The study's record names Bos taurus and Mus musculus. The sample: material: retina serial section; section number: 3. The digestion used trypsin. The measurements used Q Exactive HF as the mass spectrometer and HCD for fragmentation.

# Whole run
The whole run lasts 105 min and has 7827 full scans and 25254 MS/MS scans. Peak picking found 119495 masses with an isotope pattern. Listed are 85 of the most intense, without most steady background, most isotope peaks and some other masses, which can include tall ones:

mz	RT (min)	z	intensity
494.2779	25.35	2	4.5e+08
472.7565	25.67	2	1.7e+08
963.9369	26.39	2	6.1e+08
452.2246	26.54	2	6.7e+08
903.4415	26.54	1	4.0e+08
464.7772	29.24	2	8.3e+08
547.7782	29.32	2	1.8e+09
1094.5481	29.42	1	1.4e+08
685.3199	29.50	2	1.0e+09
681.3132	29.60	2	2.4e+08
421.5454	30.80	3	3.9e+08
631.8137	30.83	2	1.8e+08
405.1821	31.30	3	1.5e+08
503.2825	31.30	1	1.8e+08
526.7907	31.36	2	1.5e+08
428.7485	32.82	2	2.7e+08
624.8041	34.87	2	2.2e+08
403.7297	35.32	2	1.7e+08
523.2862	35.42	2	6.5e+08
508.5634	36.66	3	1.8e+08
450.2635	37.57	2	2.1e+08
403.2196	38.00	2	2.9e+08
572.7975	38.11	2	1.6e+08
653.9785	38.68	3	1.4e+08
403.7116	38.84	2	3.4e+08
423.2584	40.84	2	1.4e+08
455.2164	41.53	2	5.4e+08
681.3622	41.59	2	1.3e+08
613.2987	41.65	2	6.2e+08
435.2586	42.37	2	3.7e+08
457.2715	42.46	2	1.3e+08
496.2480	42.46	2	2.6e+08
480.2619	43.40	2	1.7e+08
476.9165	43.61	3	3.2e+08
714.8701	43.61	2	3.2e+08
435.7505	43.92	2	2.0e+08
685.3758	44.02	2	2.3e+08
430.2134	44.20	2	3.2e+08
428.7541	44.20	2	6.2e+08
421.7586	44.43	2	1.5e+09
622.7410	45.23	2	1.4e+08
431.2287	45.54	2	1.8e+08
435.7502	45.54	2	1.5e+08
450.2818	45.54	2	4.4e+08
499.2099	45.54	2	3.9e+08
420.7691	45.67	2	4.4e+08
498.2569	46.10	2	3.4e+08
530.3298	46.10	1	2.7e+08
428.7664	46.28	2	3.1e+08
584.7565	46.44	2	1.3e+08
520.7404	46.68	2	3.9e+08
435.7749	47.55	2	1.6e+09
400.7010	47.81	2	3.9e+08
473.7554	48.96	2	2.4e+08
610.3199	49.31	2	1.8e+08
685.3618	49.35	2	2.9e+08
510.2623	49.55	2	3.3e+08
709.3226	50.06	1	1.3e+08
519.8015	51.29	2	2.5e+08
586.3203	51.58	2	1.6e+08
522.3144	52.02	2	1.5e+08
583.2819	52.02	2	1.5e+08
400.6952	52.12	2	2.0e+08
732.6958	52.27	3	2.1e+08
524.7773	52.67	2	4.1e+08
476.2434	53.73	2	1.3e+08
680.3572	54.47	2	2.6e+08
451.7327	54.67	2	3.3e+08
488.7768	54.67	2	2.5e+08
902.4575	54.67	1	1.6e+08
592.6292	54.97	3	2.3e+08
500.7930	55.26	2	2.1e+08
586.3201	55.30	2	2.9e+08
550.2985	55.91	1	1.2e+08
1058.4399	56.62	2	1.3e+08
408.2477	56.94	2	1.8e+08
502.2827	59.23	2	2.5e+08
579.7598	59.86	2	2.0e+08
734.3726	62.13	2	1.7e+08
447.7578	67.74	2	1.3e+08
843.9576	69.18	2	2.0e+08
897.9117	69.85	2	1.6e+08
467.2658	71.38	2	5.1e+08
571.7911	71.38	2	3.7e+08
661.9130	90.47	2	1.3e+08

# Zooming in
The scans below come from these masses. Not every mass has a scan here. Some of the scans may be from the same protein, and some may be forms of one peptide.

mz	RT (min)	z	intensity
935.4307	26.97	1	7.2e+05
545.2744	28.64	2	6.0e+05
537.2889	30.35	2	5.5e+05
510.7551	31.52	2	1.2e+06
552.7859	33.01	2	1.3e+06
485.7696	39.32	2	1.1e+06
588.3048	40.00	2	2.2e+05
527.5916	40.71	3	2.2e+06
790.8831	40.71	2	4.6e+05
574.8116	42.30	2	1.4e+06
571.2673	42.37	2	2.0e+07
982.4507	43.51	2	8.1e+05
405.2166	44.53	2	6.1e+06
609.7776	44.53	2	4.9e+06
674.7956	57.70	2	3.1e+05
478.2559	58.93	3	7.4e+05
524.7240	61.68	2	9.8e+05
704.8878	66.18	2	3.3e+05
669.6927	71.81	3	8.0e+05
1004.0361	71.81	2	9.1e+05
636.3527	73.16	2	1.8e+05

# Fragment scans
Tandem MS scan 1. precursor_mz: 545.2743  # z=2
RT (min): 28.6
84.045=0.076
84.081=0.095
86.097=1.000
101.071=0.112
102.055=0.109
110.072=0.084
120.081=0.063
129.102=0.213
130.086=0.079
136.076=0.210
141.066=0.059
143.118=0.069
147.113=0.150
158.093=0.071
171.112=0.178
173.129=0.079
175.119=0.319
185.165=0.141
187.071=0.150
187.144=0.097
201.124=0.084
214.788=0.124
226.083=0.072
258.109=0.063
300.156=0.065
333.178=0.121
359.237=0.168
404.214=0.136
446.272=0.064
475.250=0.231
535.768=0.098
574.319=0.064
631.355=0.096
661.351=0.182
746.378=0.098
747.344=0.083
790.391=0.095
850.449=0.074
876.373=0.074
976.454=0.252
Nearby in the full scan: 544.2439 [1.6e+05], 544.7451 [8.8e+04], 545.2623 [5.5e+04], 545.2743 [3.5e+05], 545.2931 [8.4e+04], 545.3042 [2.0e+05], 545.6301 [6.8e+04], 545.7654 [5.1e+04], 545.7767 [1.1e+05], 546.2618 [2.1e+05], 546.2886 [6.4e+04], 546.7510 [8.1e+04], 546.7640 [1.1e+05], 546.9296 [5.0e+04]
Peak identities: y1 +K = 147.113, y3 +GE = 333.178, y4 +A = 404.214, y5 +A = 475.250, y6 +V = 574.319, y7 +S = 661.351, y8 +E = 790.391, y10 +GE = 976.454, b2 +IG = 171.112, b3 +E = 300.156, y1-H2O = 129.102, y1-NH3 = 130.086, a2 = 143.118, internal-GE = 187.071, internal-AGE = 258.109, Imm-E-H2O = 84.045, Imm-K-NH3 = 84.081, Imm-L/I = 86.097, Imm-E = 102.055
Match: IGEESVAAGEK
Confidence: 99%
Source protein: Inositol monophosphatase 1 (Impa1, O55023)

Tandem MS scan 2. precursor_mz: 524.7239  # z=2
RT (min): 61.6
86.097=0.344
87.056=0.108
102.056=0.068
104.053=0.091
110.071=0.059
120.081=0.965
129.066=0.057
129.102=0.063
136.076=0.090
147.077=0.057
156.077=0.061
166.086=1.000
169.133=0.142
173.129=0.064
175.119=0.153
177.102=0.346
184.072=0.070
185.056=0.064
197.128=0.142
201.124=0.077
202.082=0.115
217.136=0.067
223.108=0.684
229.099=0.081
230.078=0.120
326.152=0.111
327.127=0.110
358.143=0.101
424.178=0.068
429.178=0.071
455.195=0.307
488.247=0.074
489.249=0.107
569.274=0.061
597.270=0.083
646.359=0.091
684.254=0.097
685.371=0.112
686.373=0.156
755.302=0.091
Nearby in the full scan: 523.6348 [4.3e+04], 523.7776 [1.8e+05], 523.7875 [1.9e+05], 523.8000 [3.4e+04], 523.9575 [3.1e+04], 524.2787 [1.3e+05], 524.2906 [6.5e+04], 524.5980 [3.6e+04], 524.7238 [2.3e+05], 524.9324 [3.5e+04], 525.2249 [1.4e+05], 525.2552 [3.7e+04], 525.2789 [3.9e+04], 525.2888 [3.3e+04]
Peak identities: y1 +F = 166.086, y2 +G = 223.108, b2 +ND = 230.078, b3 +P = 327.127, b4 +P = 424.178, b6 +ME = 684.254, b7 +A = 755.302, a1 = 87.056, a2 = 202.082, internal-AG = 129.066, internal-PM = 229.099, internal-PPM = 326.152, internal-PME = 358.143, internal-PMEA = 429.178, internal-PPME = 455.195, internal-PPMEAA = 597.270, Imm-E = 102.056, Imm-M = 104.053, Imm-F = 120.081
Match: NDPPMEAAGF
Confidence: 99%
Source protein: Elongation factor 1-alpha 1 (Eef1a1, P10126)

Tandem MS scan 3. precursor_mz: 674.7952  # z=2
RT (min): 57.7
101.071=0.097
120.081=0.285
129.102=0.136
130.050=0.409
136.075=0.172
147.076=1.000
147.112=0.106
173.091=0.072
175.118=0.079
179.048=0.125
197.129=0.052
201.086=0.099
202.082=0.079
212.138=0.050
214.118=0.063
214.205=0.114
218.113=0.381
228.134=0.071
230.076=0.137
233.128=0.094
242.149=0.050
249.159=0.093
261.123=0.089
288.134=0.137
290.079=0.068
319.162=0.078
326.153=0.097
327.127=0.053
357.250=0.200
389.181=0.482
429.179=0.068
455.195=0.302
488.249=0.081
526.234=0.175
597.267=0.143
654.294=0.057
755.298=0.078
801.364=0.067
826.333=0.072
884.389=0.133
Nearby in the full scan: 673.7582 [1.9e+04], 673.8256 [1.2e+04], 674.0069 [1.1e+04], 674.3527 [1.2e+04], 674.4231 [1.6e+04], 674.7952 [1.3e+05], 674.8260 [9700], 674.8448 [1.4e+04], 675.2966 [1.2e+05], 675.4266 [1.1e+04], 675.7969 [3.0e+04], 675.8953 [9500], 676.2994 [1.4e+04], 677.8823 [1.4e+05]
Against scan 2, this peptide measures about 300.14 Da heavier. The peaks in common include scan 2's b2, b3 and b7.
Peak identities: y1 +Q = 147.076, y2 +A = 218.113, y3 +T = 319.162, b2 +ND = 230.076, b3 +P = 327.127, b7 = 755.298, b8 +A = 826.333, y1-NH3 = 130.050, y2-NH3 = 201.086, a2 = 202.082, internal-TA = 173.091, internal-PPM = 326.153, internal-PMEA = 429.179, internal-PPME = 455.195, internal-PPMEA = 526.234, internal-PPMEAA = 597.267, Imm-Q = 101.071, Imm-F = 120.081
Match: NDPPMEAAGFTAQ
Confidence: 99%
Source protein: Elongation factor 1-alpha 1 (Eef1a1, P10126)

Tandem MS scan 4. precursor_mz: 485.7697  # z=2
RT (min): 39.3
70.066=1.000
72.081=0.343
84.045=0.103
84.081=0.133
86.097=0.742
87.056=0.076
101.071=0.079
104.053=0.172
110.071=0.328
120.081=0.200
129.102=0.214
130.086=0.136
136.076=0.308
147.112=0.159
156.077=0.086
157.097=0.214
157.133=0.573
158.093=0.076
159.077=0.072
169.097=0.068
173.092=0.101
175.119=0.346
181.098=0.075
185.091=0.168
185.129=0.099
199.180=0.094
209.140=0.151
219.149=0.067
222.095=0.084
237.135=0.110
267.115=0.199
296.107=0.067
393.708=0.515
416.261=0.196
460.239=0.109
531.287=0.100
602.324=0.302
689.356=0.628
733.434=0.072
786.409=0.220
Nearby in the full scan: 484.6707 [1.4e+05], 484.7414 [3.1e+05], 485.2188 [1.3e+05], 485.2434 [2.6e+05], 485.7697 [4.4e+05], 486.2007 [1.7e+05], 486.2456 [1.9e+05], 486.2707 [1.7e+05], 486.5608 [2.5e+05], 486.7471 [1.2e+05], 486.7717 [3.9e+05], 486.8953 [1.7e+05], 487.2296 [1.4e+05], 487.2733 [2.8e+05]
Peak identities: y1 +R = 175.119, y3 +QI = 416.261, y4 +D = 531.287, y5 +A = 602.324, y6 +S = 689.356, y7 +P = 786.409, y7 2+ = 393.708, b2 +AI = 185.129, y1-NH3 = 158.093, a2 = 157.133, internal-PS-CO = 157.097, internal-SA = 159.077, internal-PS = 185.091, Imm-P = 70.066, Imm-Q-NH3 = 84.045, Imm-L/I = 86.097, Imm-Q = 101.071
Match: AIPSADQIR
Confidence: 99%
Source protein: Protein ERGIC-53 (Lman1, Q9D0F3)

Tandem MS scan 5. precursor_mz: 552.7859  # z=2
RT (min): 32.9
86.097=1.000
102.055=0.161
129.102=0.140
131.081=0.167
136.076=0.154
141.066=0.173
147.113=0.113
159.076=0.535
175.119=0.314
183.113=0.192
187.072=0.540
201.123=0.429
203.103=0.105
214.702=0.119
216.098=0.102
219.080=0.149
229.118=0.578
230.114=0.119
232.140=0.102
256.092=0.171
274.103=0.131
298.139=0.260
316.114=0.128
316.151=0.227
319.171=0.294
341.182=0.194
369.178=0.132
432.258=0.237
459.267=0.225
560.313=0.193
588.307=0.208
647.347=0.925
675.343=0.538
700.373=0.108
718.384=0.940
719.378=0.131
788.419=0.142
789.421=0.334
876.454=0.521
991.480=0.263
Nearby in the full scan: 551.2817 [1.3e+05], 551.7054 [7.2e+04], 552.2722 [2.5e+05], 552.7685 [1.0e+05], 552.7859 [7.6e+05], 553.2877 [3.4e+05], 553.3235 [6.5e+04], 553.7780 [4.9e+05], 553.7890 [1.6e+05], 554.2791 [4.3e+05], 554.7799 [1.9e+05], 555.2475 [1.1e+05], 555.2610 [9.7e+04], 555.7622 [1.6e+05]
Peak identities: y1 +R = 175.119, y2 +G = 232.140, y3 +S = 319.171, y4 +L = 432.258, y5 +Q = 560.313, y6 +S = 647.347, y7 +A = 718.384, y8 +A = 789.421, y9 +S = 876.454, y10 +D = 991.480, b2 +LD = 229.118, b3 +S = 316.151, y7-H2O = 700.373, b3-H2O = 298.139, b4-H2O = 369.178, a2 = 201.123, internal-SA-CO = 131.081, internal-SA-H2O = 141.066, internal-SA = 159.076, internal-SQ = 216.098, internal-SAA = 230.114, internal-DSA-H2O = 256.092, internal-DSA = 274.103, Imm-L/I = 86.097
Match: LDSAASQLSGR
Confidence: 99%
Source protein: Receptor expression-enhancing protein 6 (Reep6, Q9JM62)

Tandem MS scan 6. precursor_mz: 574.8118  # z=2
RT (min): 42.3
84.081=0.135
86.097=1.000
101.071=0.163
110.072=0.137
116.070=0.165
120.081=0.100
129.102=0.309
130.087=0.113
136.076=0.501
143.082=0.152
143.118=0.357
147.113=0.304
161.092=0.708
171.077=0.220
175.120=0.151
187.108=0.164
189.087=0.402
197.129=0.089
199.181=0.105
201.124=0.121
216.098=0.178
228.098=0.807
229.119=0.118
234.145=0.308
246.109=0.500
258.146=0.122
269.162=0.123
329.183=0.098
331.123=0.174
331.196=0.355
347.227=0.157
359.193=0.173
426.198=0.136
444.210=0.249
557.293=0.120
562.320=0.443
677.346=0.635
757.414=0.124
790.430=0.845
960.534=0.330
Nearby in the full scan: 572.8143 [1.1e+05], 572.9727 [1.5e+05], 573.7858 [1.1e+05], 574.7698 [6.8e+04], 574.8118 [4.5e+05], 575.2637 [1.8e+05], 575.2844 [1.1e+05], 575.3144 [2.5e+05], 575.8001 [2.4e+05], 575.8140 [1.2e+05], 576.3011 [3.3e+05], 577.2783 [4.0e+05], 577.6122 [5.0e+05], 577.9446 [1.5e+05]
Peak identities: y1 +K = 147.113, y2 +S = 234.145, y3 +I = 347.227, y5 +SQ = 562.320, y6 +D = 677.346, y7 +I = 790.430, y9 +GI = 960.534, b2 +TS = 189.087, b3 +G = 246.109, b4 +I = 359.193, y1-H2O = 129.102, y1-NH3 = 130.087, b2-H2O = 171.077, b3-H2O = 228.098, a2 = 161.092, a4 = 331.196, internal-IS = 201.124, internal-SQ = 216.098, internal-ID = 229.119, internal-SGI = 258.146, internal-SQI = 329.183, internal-DSQ = 331.123, internal-IDSQ = 444.210, Imm-K-NH3 = 84.081, Imm-L/I = 86.097, Imm-Q = 101.071
Match: TSGIIDSQISK
Confidence: 99%
Source protein: Syntaxin-3 (Stx3, Q64704)

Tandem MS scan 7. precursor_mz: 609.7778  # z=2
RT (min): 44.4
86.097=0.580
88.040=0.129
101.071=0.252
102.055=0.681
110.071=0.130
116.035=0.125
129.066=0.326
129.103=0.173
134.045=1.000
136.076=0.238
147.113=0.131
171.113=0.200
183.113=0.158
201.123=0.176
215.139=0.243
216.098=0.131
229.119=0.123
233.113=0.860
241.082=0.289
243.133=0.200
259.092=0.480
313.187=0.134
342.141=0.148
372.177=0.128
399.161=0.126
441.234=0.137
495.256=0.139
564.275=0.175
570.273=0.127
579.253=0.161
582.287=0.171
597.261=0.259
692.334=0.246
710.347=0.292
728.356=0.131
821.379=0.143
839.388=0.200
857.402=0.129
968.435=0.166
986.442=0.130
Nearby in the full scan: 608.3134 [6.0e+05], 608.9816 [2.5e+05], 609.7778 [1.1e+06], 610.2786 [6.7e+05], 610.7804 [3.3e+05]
Peak identities: y1 +D = 134.045, y2 +V = 233.113, b2 +GA = 129.066, b3 +S = 216.098, b9 = 728.356, b10 +E = 857.402, b11 +E = 986.442, y1-H2O = 116.035, b5-H2O = 342.141, b6-H2O = 399.161, b8-H2O = 597.261, b9-H2O = 710.347, b10-H2O = 839.388, b11-H2O = 968.435, a2 = 101.071, internal-EV-CO = 201.123, internal-TI = 215.139, internal-EV = 229.119, internal-EE-H2O = 241.082, internal-IE = 243.133, internal-EE = 259.092, internal-IEE = 372.177, internal-PTIE = 441.234, internal-PTIEE = 570.273, Imm-L/I = 86.097, Imm-D = 88.040, Imm-E = 102.055
Match: GASGSGPTIEEVD
Confidence: 99%
Source protein: Heat shock 70 kDa protein 1A (Hspa1a, Q61696) (or a close relative)

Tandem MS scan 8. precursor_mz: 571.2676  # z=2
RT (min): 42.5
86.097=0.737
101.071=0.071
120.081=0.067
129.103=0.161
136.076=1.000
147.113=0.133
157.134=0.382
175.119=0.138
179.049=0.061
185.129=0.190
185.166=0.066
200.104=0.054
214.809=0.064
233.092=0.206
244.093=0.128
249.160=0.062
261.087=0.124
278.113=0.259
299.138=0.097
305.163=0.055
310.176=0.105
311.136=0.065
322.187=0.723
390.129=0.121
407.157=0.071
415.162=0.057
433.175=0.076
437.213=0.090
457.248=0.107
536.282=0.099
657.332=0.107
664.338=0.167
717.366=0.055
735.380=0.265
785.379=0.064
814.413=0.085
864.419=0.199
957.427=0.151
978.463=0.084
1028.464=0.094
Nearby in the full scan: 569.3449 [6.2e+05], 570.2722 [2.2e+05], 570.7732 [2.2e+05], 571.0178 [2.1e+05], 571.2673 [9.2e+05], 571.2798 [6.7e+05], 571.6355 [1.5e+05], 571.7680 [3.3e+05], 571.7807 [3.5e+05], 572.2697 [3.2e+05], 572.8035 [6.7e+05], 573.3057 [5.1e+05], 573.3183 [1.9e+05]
Peak identities: y1 +R = 175.119, y2 +F = 322.187, y3 +D = 437.213, y4 +V = 536.282, y5 +Q = 664.338, y6 +A = 735.380, y7 +E = 864.419, y8 +N = 978.463, b2 +YN = 278.113, b3 +E = 407.157, y2-NH3 = 305.163, y6-H2O = 717.366, b2-NH3 = 261.087, b3-NH3 = 390.129, internal-AQ = 200.104, internal-NE = 244.093, Imm-Q = 101.071, Imm-F = 120.081, Imm-Y = 136.076
Match: YNEAQVDFR
Confidence: 99%
Source protein: Syntaxin-3 (Stx3, Q64704)

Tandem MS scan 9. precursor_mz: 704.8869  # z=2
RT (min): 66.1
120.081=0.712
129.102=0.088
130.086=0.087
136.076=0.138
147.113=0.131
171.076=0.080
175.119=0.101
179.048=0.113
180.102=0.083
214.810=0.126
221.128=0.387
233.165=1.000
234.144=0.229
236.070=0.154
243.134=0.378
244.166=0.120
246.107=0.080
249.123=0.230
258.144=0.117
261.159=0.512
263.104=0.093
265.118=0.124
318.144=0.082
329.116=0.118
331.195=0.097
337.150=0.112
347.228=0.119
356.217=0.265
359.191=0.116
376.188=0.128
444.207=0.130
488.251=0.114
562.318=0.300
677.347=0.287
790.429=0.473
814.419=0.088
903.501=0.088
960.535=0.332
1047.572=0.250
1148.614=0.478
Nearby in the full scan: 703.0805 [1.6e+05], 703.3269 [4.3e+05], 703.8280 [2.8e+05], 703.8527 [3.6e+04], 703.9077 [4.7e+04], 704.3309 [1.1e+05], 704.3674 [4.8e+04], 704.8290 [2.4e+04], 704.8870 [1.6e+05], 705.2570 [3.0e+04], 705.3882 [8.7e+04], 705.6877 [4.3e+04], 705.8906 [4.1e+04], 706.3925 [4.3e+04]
Relative to scan 6, the neutral mass is about 260.15 Da heavier. Shared peaks include that scan's y1, y2, y3, y5, y6, y7 and y9.
Peak identities: y1 +K = 147.113, y2 +S = 234.144, y3 +I = 347.228, y5 +SQ = 562.318, y6 +D = 677.347, y7 +I = 790.429, y9 +GI = 960.535, y10 +S = 1047.572, y11 +T = 1148.614, b2 +IF = 261.159, y1-H2O = 129.102, y1-NH3 = 130.086, b5-H2O = 488.251, a2 = 233.165, internal-FT-CO = 221.128, internal-TSG = 246.107, internal-FT = 249.123, internal-SGI = 258.144, internal-TSGI = 359.191, internal-IDSQ = 444.207, Imm-F = 120.081
Match: IFTSGIIDSQISK
Confidence: 99%
Source protein: Syntaxin-3 (Stx3, Q64704)

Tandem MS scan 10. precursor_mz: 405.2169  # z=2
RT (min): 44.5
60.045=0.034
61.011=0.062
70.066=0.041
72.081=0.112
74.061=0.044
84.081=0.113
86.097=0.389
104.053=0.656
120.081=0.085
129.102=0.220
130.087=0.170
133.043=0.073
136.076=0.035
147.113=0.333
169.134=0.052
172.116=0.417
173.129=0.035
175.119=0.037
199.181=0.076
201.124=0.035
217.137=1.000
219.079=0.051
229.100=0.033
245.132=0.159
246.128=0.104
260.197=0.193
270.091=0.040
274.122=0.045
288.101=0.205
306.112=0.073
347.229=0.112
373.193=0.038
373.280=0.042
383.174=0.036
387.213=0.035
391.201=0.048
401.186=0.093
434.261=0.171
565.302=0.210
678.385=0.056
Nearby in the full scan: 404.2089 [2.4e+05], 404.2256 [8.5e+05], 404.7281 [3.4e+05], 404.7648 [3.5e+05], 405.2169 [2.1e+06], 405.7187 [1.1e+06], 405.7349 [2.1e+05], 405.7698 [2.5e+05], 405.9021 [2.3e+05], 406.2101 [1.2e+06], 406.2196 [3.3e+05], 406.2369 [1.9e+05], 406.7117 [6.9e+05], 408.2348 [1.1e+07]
Peak identities: y1 +K = 147.113, y2 +I = 260.197, y3 +S = 347.229, y4 +S = 434.261, y5 +M = 565.302, y6 +L = 678.385, b2 +ML = 245.132, y1-H2O = 129.102, y1-NH3 = 130.087, a2 = 217.137, internal-SI-CO = 173.129, internal-SI = 201.124, internal-MS = 219.079, internal-MSS-H2O = 288.101, internal-MSS = 306.112, Imm-S = 60.045, Imm-K-NH3 = 84.081, Imm-L/I = 86.097, Imm-M = 104.053
Match: MLMSSIK
Confidence: 99%
Source protein: Inositol monophosphatase 1 (Impa1, O55023)

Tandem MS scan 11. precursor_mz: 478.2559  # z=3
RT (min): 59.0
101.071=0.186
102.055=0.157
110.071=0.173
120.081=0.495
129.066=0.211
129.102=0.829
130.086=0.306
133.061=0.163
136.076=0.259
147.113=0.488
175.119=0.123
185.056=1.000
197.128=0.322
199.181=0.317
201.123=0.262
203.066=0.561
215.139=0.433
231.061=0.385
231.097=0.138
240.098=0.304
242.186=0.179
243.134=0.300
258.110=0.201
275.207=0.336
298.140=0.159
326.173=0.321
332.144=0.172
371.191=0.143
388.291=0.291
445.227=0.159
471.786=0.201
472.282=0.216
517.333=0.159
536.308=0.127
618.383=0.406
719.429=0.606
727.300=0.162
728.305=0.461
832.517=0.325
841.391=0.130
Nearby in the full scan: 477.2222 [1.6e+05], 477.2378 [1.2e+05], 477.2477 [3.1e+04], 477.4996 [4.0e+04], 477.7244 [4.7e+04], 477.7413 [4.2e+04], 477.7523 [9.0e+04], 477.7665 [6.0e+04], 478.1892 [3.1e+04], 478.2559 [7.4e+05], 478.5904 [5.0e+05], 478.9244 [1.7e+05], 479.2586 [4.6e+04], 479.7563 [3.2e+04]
Peak identities: y1 +K = 147.113, y2 +K = 275.207, y3 +I = 388.291, y4 +E = 517.333, y5 +T = 618.383, y6 +T = 719.429, y7 +L = 832.517, b2 +DD = 231.061, y1-H2O = 129.102, y1-NH3 = 130.086, y8-H2O 2+ = 471.786, y9-H2O 2+ = 536.308, a2 = 203.066, internal-TTE = 332.144, internal-LEQ = 371.191, internal-LTTE = 445.227, Imm-Q = 101.071, Imm-E = 102.055
Match: DDLEQLTTEIKK
Confidence: 99%
Source protein: Syntaxin-3 (Stx3, Q64704)

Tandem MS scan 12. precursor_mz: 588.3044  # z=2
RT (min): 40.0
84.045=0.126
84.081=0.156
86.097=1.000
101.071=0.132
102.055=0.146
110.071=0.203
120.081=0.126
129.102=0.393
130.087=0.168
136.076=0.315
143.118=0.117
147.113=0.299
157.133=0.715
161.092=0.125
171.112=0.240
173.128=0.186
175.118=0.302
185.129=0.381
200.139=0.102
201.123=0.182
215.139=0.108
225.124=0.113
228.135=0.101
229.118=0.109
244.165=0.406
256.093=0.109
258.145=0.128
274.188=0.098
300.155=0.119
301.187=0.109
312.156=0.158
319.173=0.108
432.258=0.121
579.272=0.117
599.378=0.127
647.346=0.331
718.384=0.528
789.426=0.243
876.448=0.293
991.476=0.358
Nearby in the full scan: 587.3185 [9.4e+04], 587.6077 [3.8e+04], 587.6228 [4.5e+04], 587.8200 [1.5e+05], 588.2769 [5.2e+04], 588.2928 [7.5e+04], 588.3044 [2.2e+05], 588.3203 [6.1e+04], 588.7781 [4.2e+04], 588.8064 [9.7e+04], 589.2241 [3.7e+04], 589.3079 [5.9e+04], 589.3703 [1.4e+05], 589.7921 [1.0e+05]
Against scan 5, the neutral mass is about 71.04 Da heavier. The peaks in common include that scan's y1, y3, y4, y6, y7, y8, y9 and y10. Moved by the same mass: scan 5's b2 to 300.155 (b3 here).
Peak identities: y1 +R = 175.118, y3 +SG = 319.173, y4 +L = 432.258, y6 +SQ = 647.346, y7 +A = 718.384, y8 +A = 789.426, y9 +S = 876.448, y10 +D = 991.476, b2 +AL = 185.129, b3 +D = 300.155, a2 = 157.133, internal-LS-CO = 173.128, internal-LS = 201.123, internal-LD = 229.118, internal-LSG = 258.145, Imm-Q-NH3 = 84.045, Imm-L/I = 86.097, Imm-Q = 101.071
Match: ALDSAASQLSGR
Confidence: 99%
Source protein: Receptor expression-enhancing protein 6 (Reep6, Q9JM62)

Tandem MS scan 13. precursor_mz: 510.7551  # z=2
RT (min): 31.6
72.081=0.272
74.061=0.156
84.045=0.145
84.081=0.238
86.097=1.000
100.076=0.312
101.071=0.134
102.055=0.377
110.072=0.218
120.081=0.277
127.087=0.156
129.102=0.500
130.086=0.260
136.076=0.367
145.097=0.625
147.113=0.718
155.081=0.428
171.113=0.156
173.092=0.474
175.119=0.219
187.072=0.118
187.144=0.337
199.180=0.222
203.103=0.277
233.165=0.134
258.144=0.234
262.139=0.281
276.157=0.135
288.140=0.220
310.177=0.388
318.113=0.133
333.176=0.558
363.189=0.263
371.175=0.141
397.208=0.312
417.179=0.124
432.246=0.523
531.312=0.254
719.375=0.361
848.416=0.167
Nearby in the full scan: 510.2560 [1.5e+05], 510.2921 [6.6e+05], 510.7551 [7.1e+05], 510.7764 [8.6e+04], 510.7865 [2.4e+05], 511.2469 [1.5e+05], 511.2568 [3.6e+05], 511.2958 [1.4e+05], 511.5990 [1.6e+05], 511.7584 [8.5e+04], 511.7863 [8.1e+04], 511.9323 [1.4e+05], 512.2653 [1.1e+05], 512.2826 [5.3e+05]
Peak identities: y1 +K = 147.113, y2 +D = 262.139, y3 +A = 333.176, y4 +V = 432.246, y5 +V = 531.312, y7 +GM = 719.375, y8 +E = 848.416, b2 +AT = 173.092, y1-H2O = 129.102, y1-NH3 = 130.086, b2-H2O = 155.081, a2 = 145.097, internal-VA = 171.113, internal-EG = 187.072, internal-GMV = 288.140, internal-EGM = 318.113, internal-EGMV = 417.179, Imm-V = 72.081, Imm-T = 74.061, Imm-E-H2O = 84.045, Imm-K-NH3 = 84.081, Imm-E = 102.055
Match: ATEGMVVADK
Confidence: 99%
Source protein: Proteasome subunit beta type-7 (Psmb7, P70195)

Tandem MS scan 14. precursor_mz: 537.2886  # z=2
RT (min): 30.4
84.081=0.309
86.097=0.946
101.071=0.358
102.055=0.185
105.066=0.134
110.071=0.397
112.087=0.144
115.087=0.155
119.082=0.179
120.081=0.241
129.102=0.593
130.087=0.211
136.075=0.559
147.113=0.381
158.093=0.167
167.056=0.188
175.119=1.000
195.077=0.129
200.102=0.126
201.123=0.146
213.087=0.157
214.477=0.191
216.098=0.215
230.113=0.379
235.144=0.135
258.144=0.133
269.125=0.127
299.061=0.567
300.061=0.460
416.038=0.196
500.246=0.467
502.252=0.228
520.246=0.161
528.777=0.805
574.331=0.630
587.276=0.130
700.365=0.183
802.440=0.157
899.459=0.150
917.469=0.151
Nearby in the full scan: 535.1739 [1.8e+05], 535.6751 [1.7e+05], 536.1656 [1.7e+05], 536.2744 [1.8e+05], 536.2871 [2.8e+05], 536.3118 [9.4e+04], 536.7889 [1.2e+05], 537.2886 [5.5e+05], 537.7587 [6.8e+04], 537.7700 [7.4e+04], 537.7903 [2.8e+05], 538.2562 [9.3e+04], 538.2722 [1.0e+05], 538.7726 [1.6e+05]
Peak identities: y1 +R = 175.119, y5 = 574.331, y7 +ID = 802.440, y8 +D = 917.469, b4 = 500.246, b5 +S = 587.276, b6 +L = 700.365, b8 +AQ = 899.459, y1-NH3 = 158.093, parent-NH3 2+ = 528.777, Imm-L/I = 86.097, Imm-Q = 101.071, Imm-R-NH3 = 112.087
Match: RDIDSLAQR
Confidence: 99%
Source protein: Protein ERGIC-53 (Lman1, Q9D0F3)

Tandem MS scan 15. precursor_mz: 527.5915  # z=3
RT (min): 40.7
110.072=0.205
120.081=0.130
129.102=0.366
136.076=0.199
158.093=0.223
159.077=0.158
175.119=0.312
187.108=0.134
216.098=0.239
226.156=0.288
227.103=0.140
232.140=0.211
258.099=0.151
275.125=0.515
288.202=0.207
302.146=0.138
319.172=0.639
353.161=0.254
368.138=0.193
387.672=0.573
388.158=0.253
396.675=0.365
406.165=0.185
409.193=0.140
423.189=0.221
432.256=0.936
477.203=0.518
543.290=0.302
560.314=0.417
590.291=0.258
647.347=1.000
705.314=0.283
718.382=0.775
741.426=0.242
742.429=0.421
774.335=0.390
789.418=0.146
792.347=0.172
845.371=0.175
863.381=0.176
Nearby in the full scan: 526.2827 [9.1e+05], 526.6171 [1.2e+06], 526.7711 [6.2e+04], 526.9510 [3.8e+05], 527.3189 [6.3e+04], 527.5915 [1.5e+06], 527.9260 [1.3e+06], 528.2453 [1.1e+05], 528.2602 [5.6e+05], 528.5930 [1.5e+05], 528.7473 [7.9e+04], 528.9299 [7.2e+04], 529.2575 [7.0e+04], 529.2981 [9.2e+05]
Relative to scan 12, this peptide measures about 405.16 Da heavier. Recurring here: that scan's y1, y3, y4, y6, y7 and y8. Shifted by that mass: scan 12's b2 to 590.291 (b5 here), b3 to 705.314 (b6 here).
Peak identities: y1 +R = 175.119, y2 +G = 232.140, y3 +S = 319.172, y4 +L = 432.256, y5 +Q = 560.314, y6 +S = 647.347, y7 +A = 718.382, y8 +A = 789.418, b2 +HH = 275.125, b3 +M = 406.165, b4 +A = 477.203, b5 +L = 590.291, b6 +D = 705.314, b6 2+ = 353.161, b7 +S = 792.347, b7 2+ = 396.675, b8 +A = 863.381, y1-NH3 = 158.093, y3-NH3 = 302.146, y5-NH3 = 543.290, b3-H2O = 388.158, b7-H2O = 774.335, b7-H2O 2+ = 387.672, b8-H2O = 845.371, b8-H2O 2+ = 423.189, internal-SA = 159.077, internal-SQ = 216.098, Imm-H = 110.072
Match: HHMALDSAASQLSGR
Confidence: 99%
Source protein: Receptor expression-enhancing protein 6 (Reep6, Q9JM62)

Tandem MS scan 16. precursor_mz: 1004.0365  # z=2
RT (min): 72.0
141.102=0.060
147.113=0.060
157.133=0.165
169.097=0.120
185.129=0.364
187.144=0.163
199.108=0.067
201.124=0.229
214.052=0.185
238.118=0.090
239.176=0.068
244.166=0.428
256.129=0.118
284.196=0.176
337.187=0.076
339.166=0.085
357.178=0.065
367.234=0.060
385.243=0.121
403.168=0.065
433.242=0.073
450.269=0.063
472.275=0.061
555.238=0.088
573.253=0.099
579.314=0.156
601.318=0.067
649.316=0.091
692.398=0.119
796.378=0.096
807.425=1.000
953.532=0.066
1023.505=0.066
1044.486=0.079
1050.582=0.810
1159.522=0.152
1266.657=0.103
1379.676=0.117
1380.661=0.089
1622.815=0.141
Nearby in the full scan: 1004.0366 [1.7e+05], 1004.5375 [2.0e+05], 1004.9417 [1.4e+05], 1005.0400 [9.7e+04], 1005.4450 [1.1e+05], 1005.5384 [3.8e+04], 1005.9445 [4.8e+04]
Peak identities: y1 +K = 147.113, y2 +P = 244.166, y4 +LD = 472.275, y5 +E = 601.318, y9 = 953.532, y10 +P = 1050.582, y12 +SE = 1266.657, y16 = 1622.815, b2 +AL = 185.129, b3 +V = 284.196, b4 +T = 385.243, b4-H2O = 367.234, a2 = 157.133, internal-PA-CO = 141.102, internal-PA = 169.097, internal-TP = 199.108, internal-VT = 201.124, internal-PAS-H2O = 238.118, internal-PAS = 256.129, internal-PPAA = 337.187, internal-TPAS = 357.178, internal-PPAAL = 450.269, internal-PASTSE = 573.253, internal-PPAALE = 579.314
Match: ALVTPASTSEPPAALELDPK
Confidence: 99%
Source protein: Receptor expression-enhancing protein 6 (Reep6, Q9JM62)

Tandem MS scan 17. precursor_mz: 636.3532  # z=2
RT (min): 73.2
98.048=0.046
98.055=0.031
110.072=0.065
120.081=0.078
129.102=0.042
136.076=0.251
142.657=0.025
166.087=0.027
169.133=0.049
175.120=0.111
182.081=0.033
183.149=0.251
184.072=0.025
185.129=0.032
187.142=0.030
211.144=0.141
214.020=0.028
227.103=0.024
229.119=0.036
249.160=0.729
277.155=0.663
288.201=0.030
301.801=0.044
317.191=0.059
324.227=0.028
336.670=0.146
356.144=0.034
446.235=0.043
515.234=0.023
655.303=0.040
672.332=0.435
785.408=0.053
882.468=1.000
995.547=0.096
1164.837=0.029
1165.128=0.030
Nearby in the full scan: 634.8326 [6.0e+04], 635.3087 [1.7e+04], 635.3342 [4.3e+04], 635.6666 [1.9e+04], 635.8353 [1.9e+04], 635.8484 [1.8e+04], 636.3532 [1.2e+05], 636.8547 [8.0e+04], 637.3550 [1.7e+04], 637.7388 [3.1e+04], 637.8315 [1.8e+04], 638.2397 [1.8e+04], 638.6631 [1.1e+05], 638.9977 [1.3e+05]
Peak identities: y1 +R = 175.120, y3 +AA = 317.191, y4 +E = 446.235, y6 +PE = 672.332, y6 2+ = 336.670, y7 +L = 785.408, y8 +P = 882.468, y9 +I = 995.547, b2 +IY = 277.155, y6-NH3 = 655.303, a2 = 249.160, internal-IP-CO = 183.149, internal-IP = 211.144, internal-PE = 227.103, internal-IPL = 324.227, internal-PEE = 356.144, Imm-Y = 136.076
Match: IYIPLPEEAAR
Confidence: 99%
Source protein: Vacuolar protein sorting-associated protein 4A (Vps4a, Q8VEJ9)

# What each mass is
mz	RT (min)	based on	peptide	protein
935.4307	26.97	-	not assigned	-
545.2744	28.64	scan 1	IGEESVAAGEK	Impa1
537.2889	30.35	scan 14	RDIDSLAQR	Lman1
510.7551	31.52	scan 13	ATEGMVVADK	Psmb7
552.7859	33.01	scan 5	LDSAASQLSGR	Reep6
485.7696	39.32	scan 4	AIPSADQIR	Lman1
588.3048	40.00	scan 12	ALDSAASQLSGR	Reep6
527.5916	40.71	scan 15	HHMALDSAASQLSGR	Reep6
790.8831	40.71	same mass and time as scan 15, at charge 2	HHMALDSAASQLSGR	Reep6
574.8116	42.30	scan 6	TSGIIDSQISK	Stx3
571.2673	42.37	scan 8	YNEAQVDFR	Stx3
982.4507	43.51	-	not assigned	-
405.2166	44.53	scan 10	MLMSSIK	Impa1
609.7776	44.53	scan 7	GASGSGPTIEEVD	Hspa1a (or a close relative)
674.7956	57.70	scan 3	NDPPMEAAGFTAQ	Eef1a1
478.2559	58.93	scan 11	DDLEQLTTEIKK	Stx3
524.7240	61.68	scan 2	NDPPMEAAGF	Eef1a1
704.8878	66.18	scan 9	IFTSGIIDSQISK	Stx3
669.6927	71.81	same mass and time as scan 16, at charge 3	ALVTPASTSEPPAALELDPK	Reep6
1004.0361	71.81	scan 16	ALVTPASTSEPPAALELDPK	Reep6
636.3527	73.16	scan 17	IYIPLPEEAAR	Vps4a

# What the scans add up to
- Scans 1 and 10: 2 peptides of Inositol monophosphatase 1 (Impa1, O55023). These scans cover residues 53-59 and 68-78 of its 277 residues.
- Scans 2 and 3: 2 peptides of Elongation factor 1-alpha 1 (Eef1a1, P10126). These scans cover residues 331-343 of its 462 residues.
- Scans 4 and 14: 2 peptides of Protein ERGIC-53 (Lman1, Q9D0F3). These scans cover residues 81-89 and 455-463 of its 517 residues.
- Scans 5, 12, 15 and 16: 4 peptides of Receptor expression-enhancing protein 6 (Reep6, Q9JM62). These scans cover residues 147-161 and 182-201 of its 201 residues.
- Scans 6, 8, 9 and 11: 4 peptides of Syntaxin-3 (Stx3, Q64704). These scans cover residues 75-86, 134-142 and 176-188 of its 289 residues.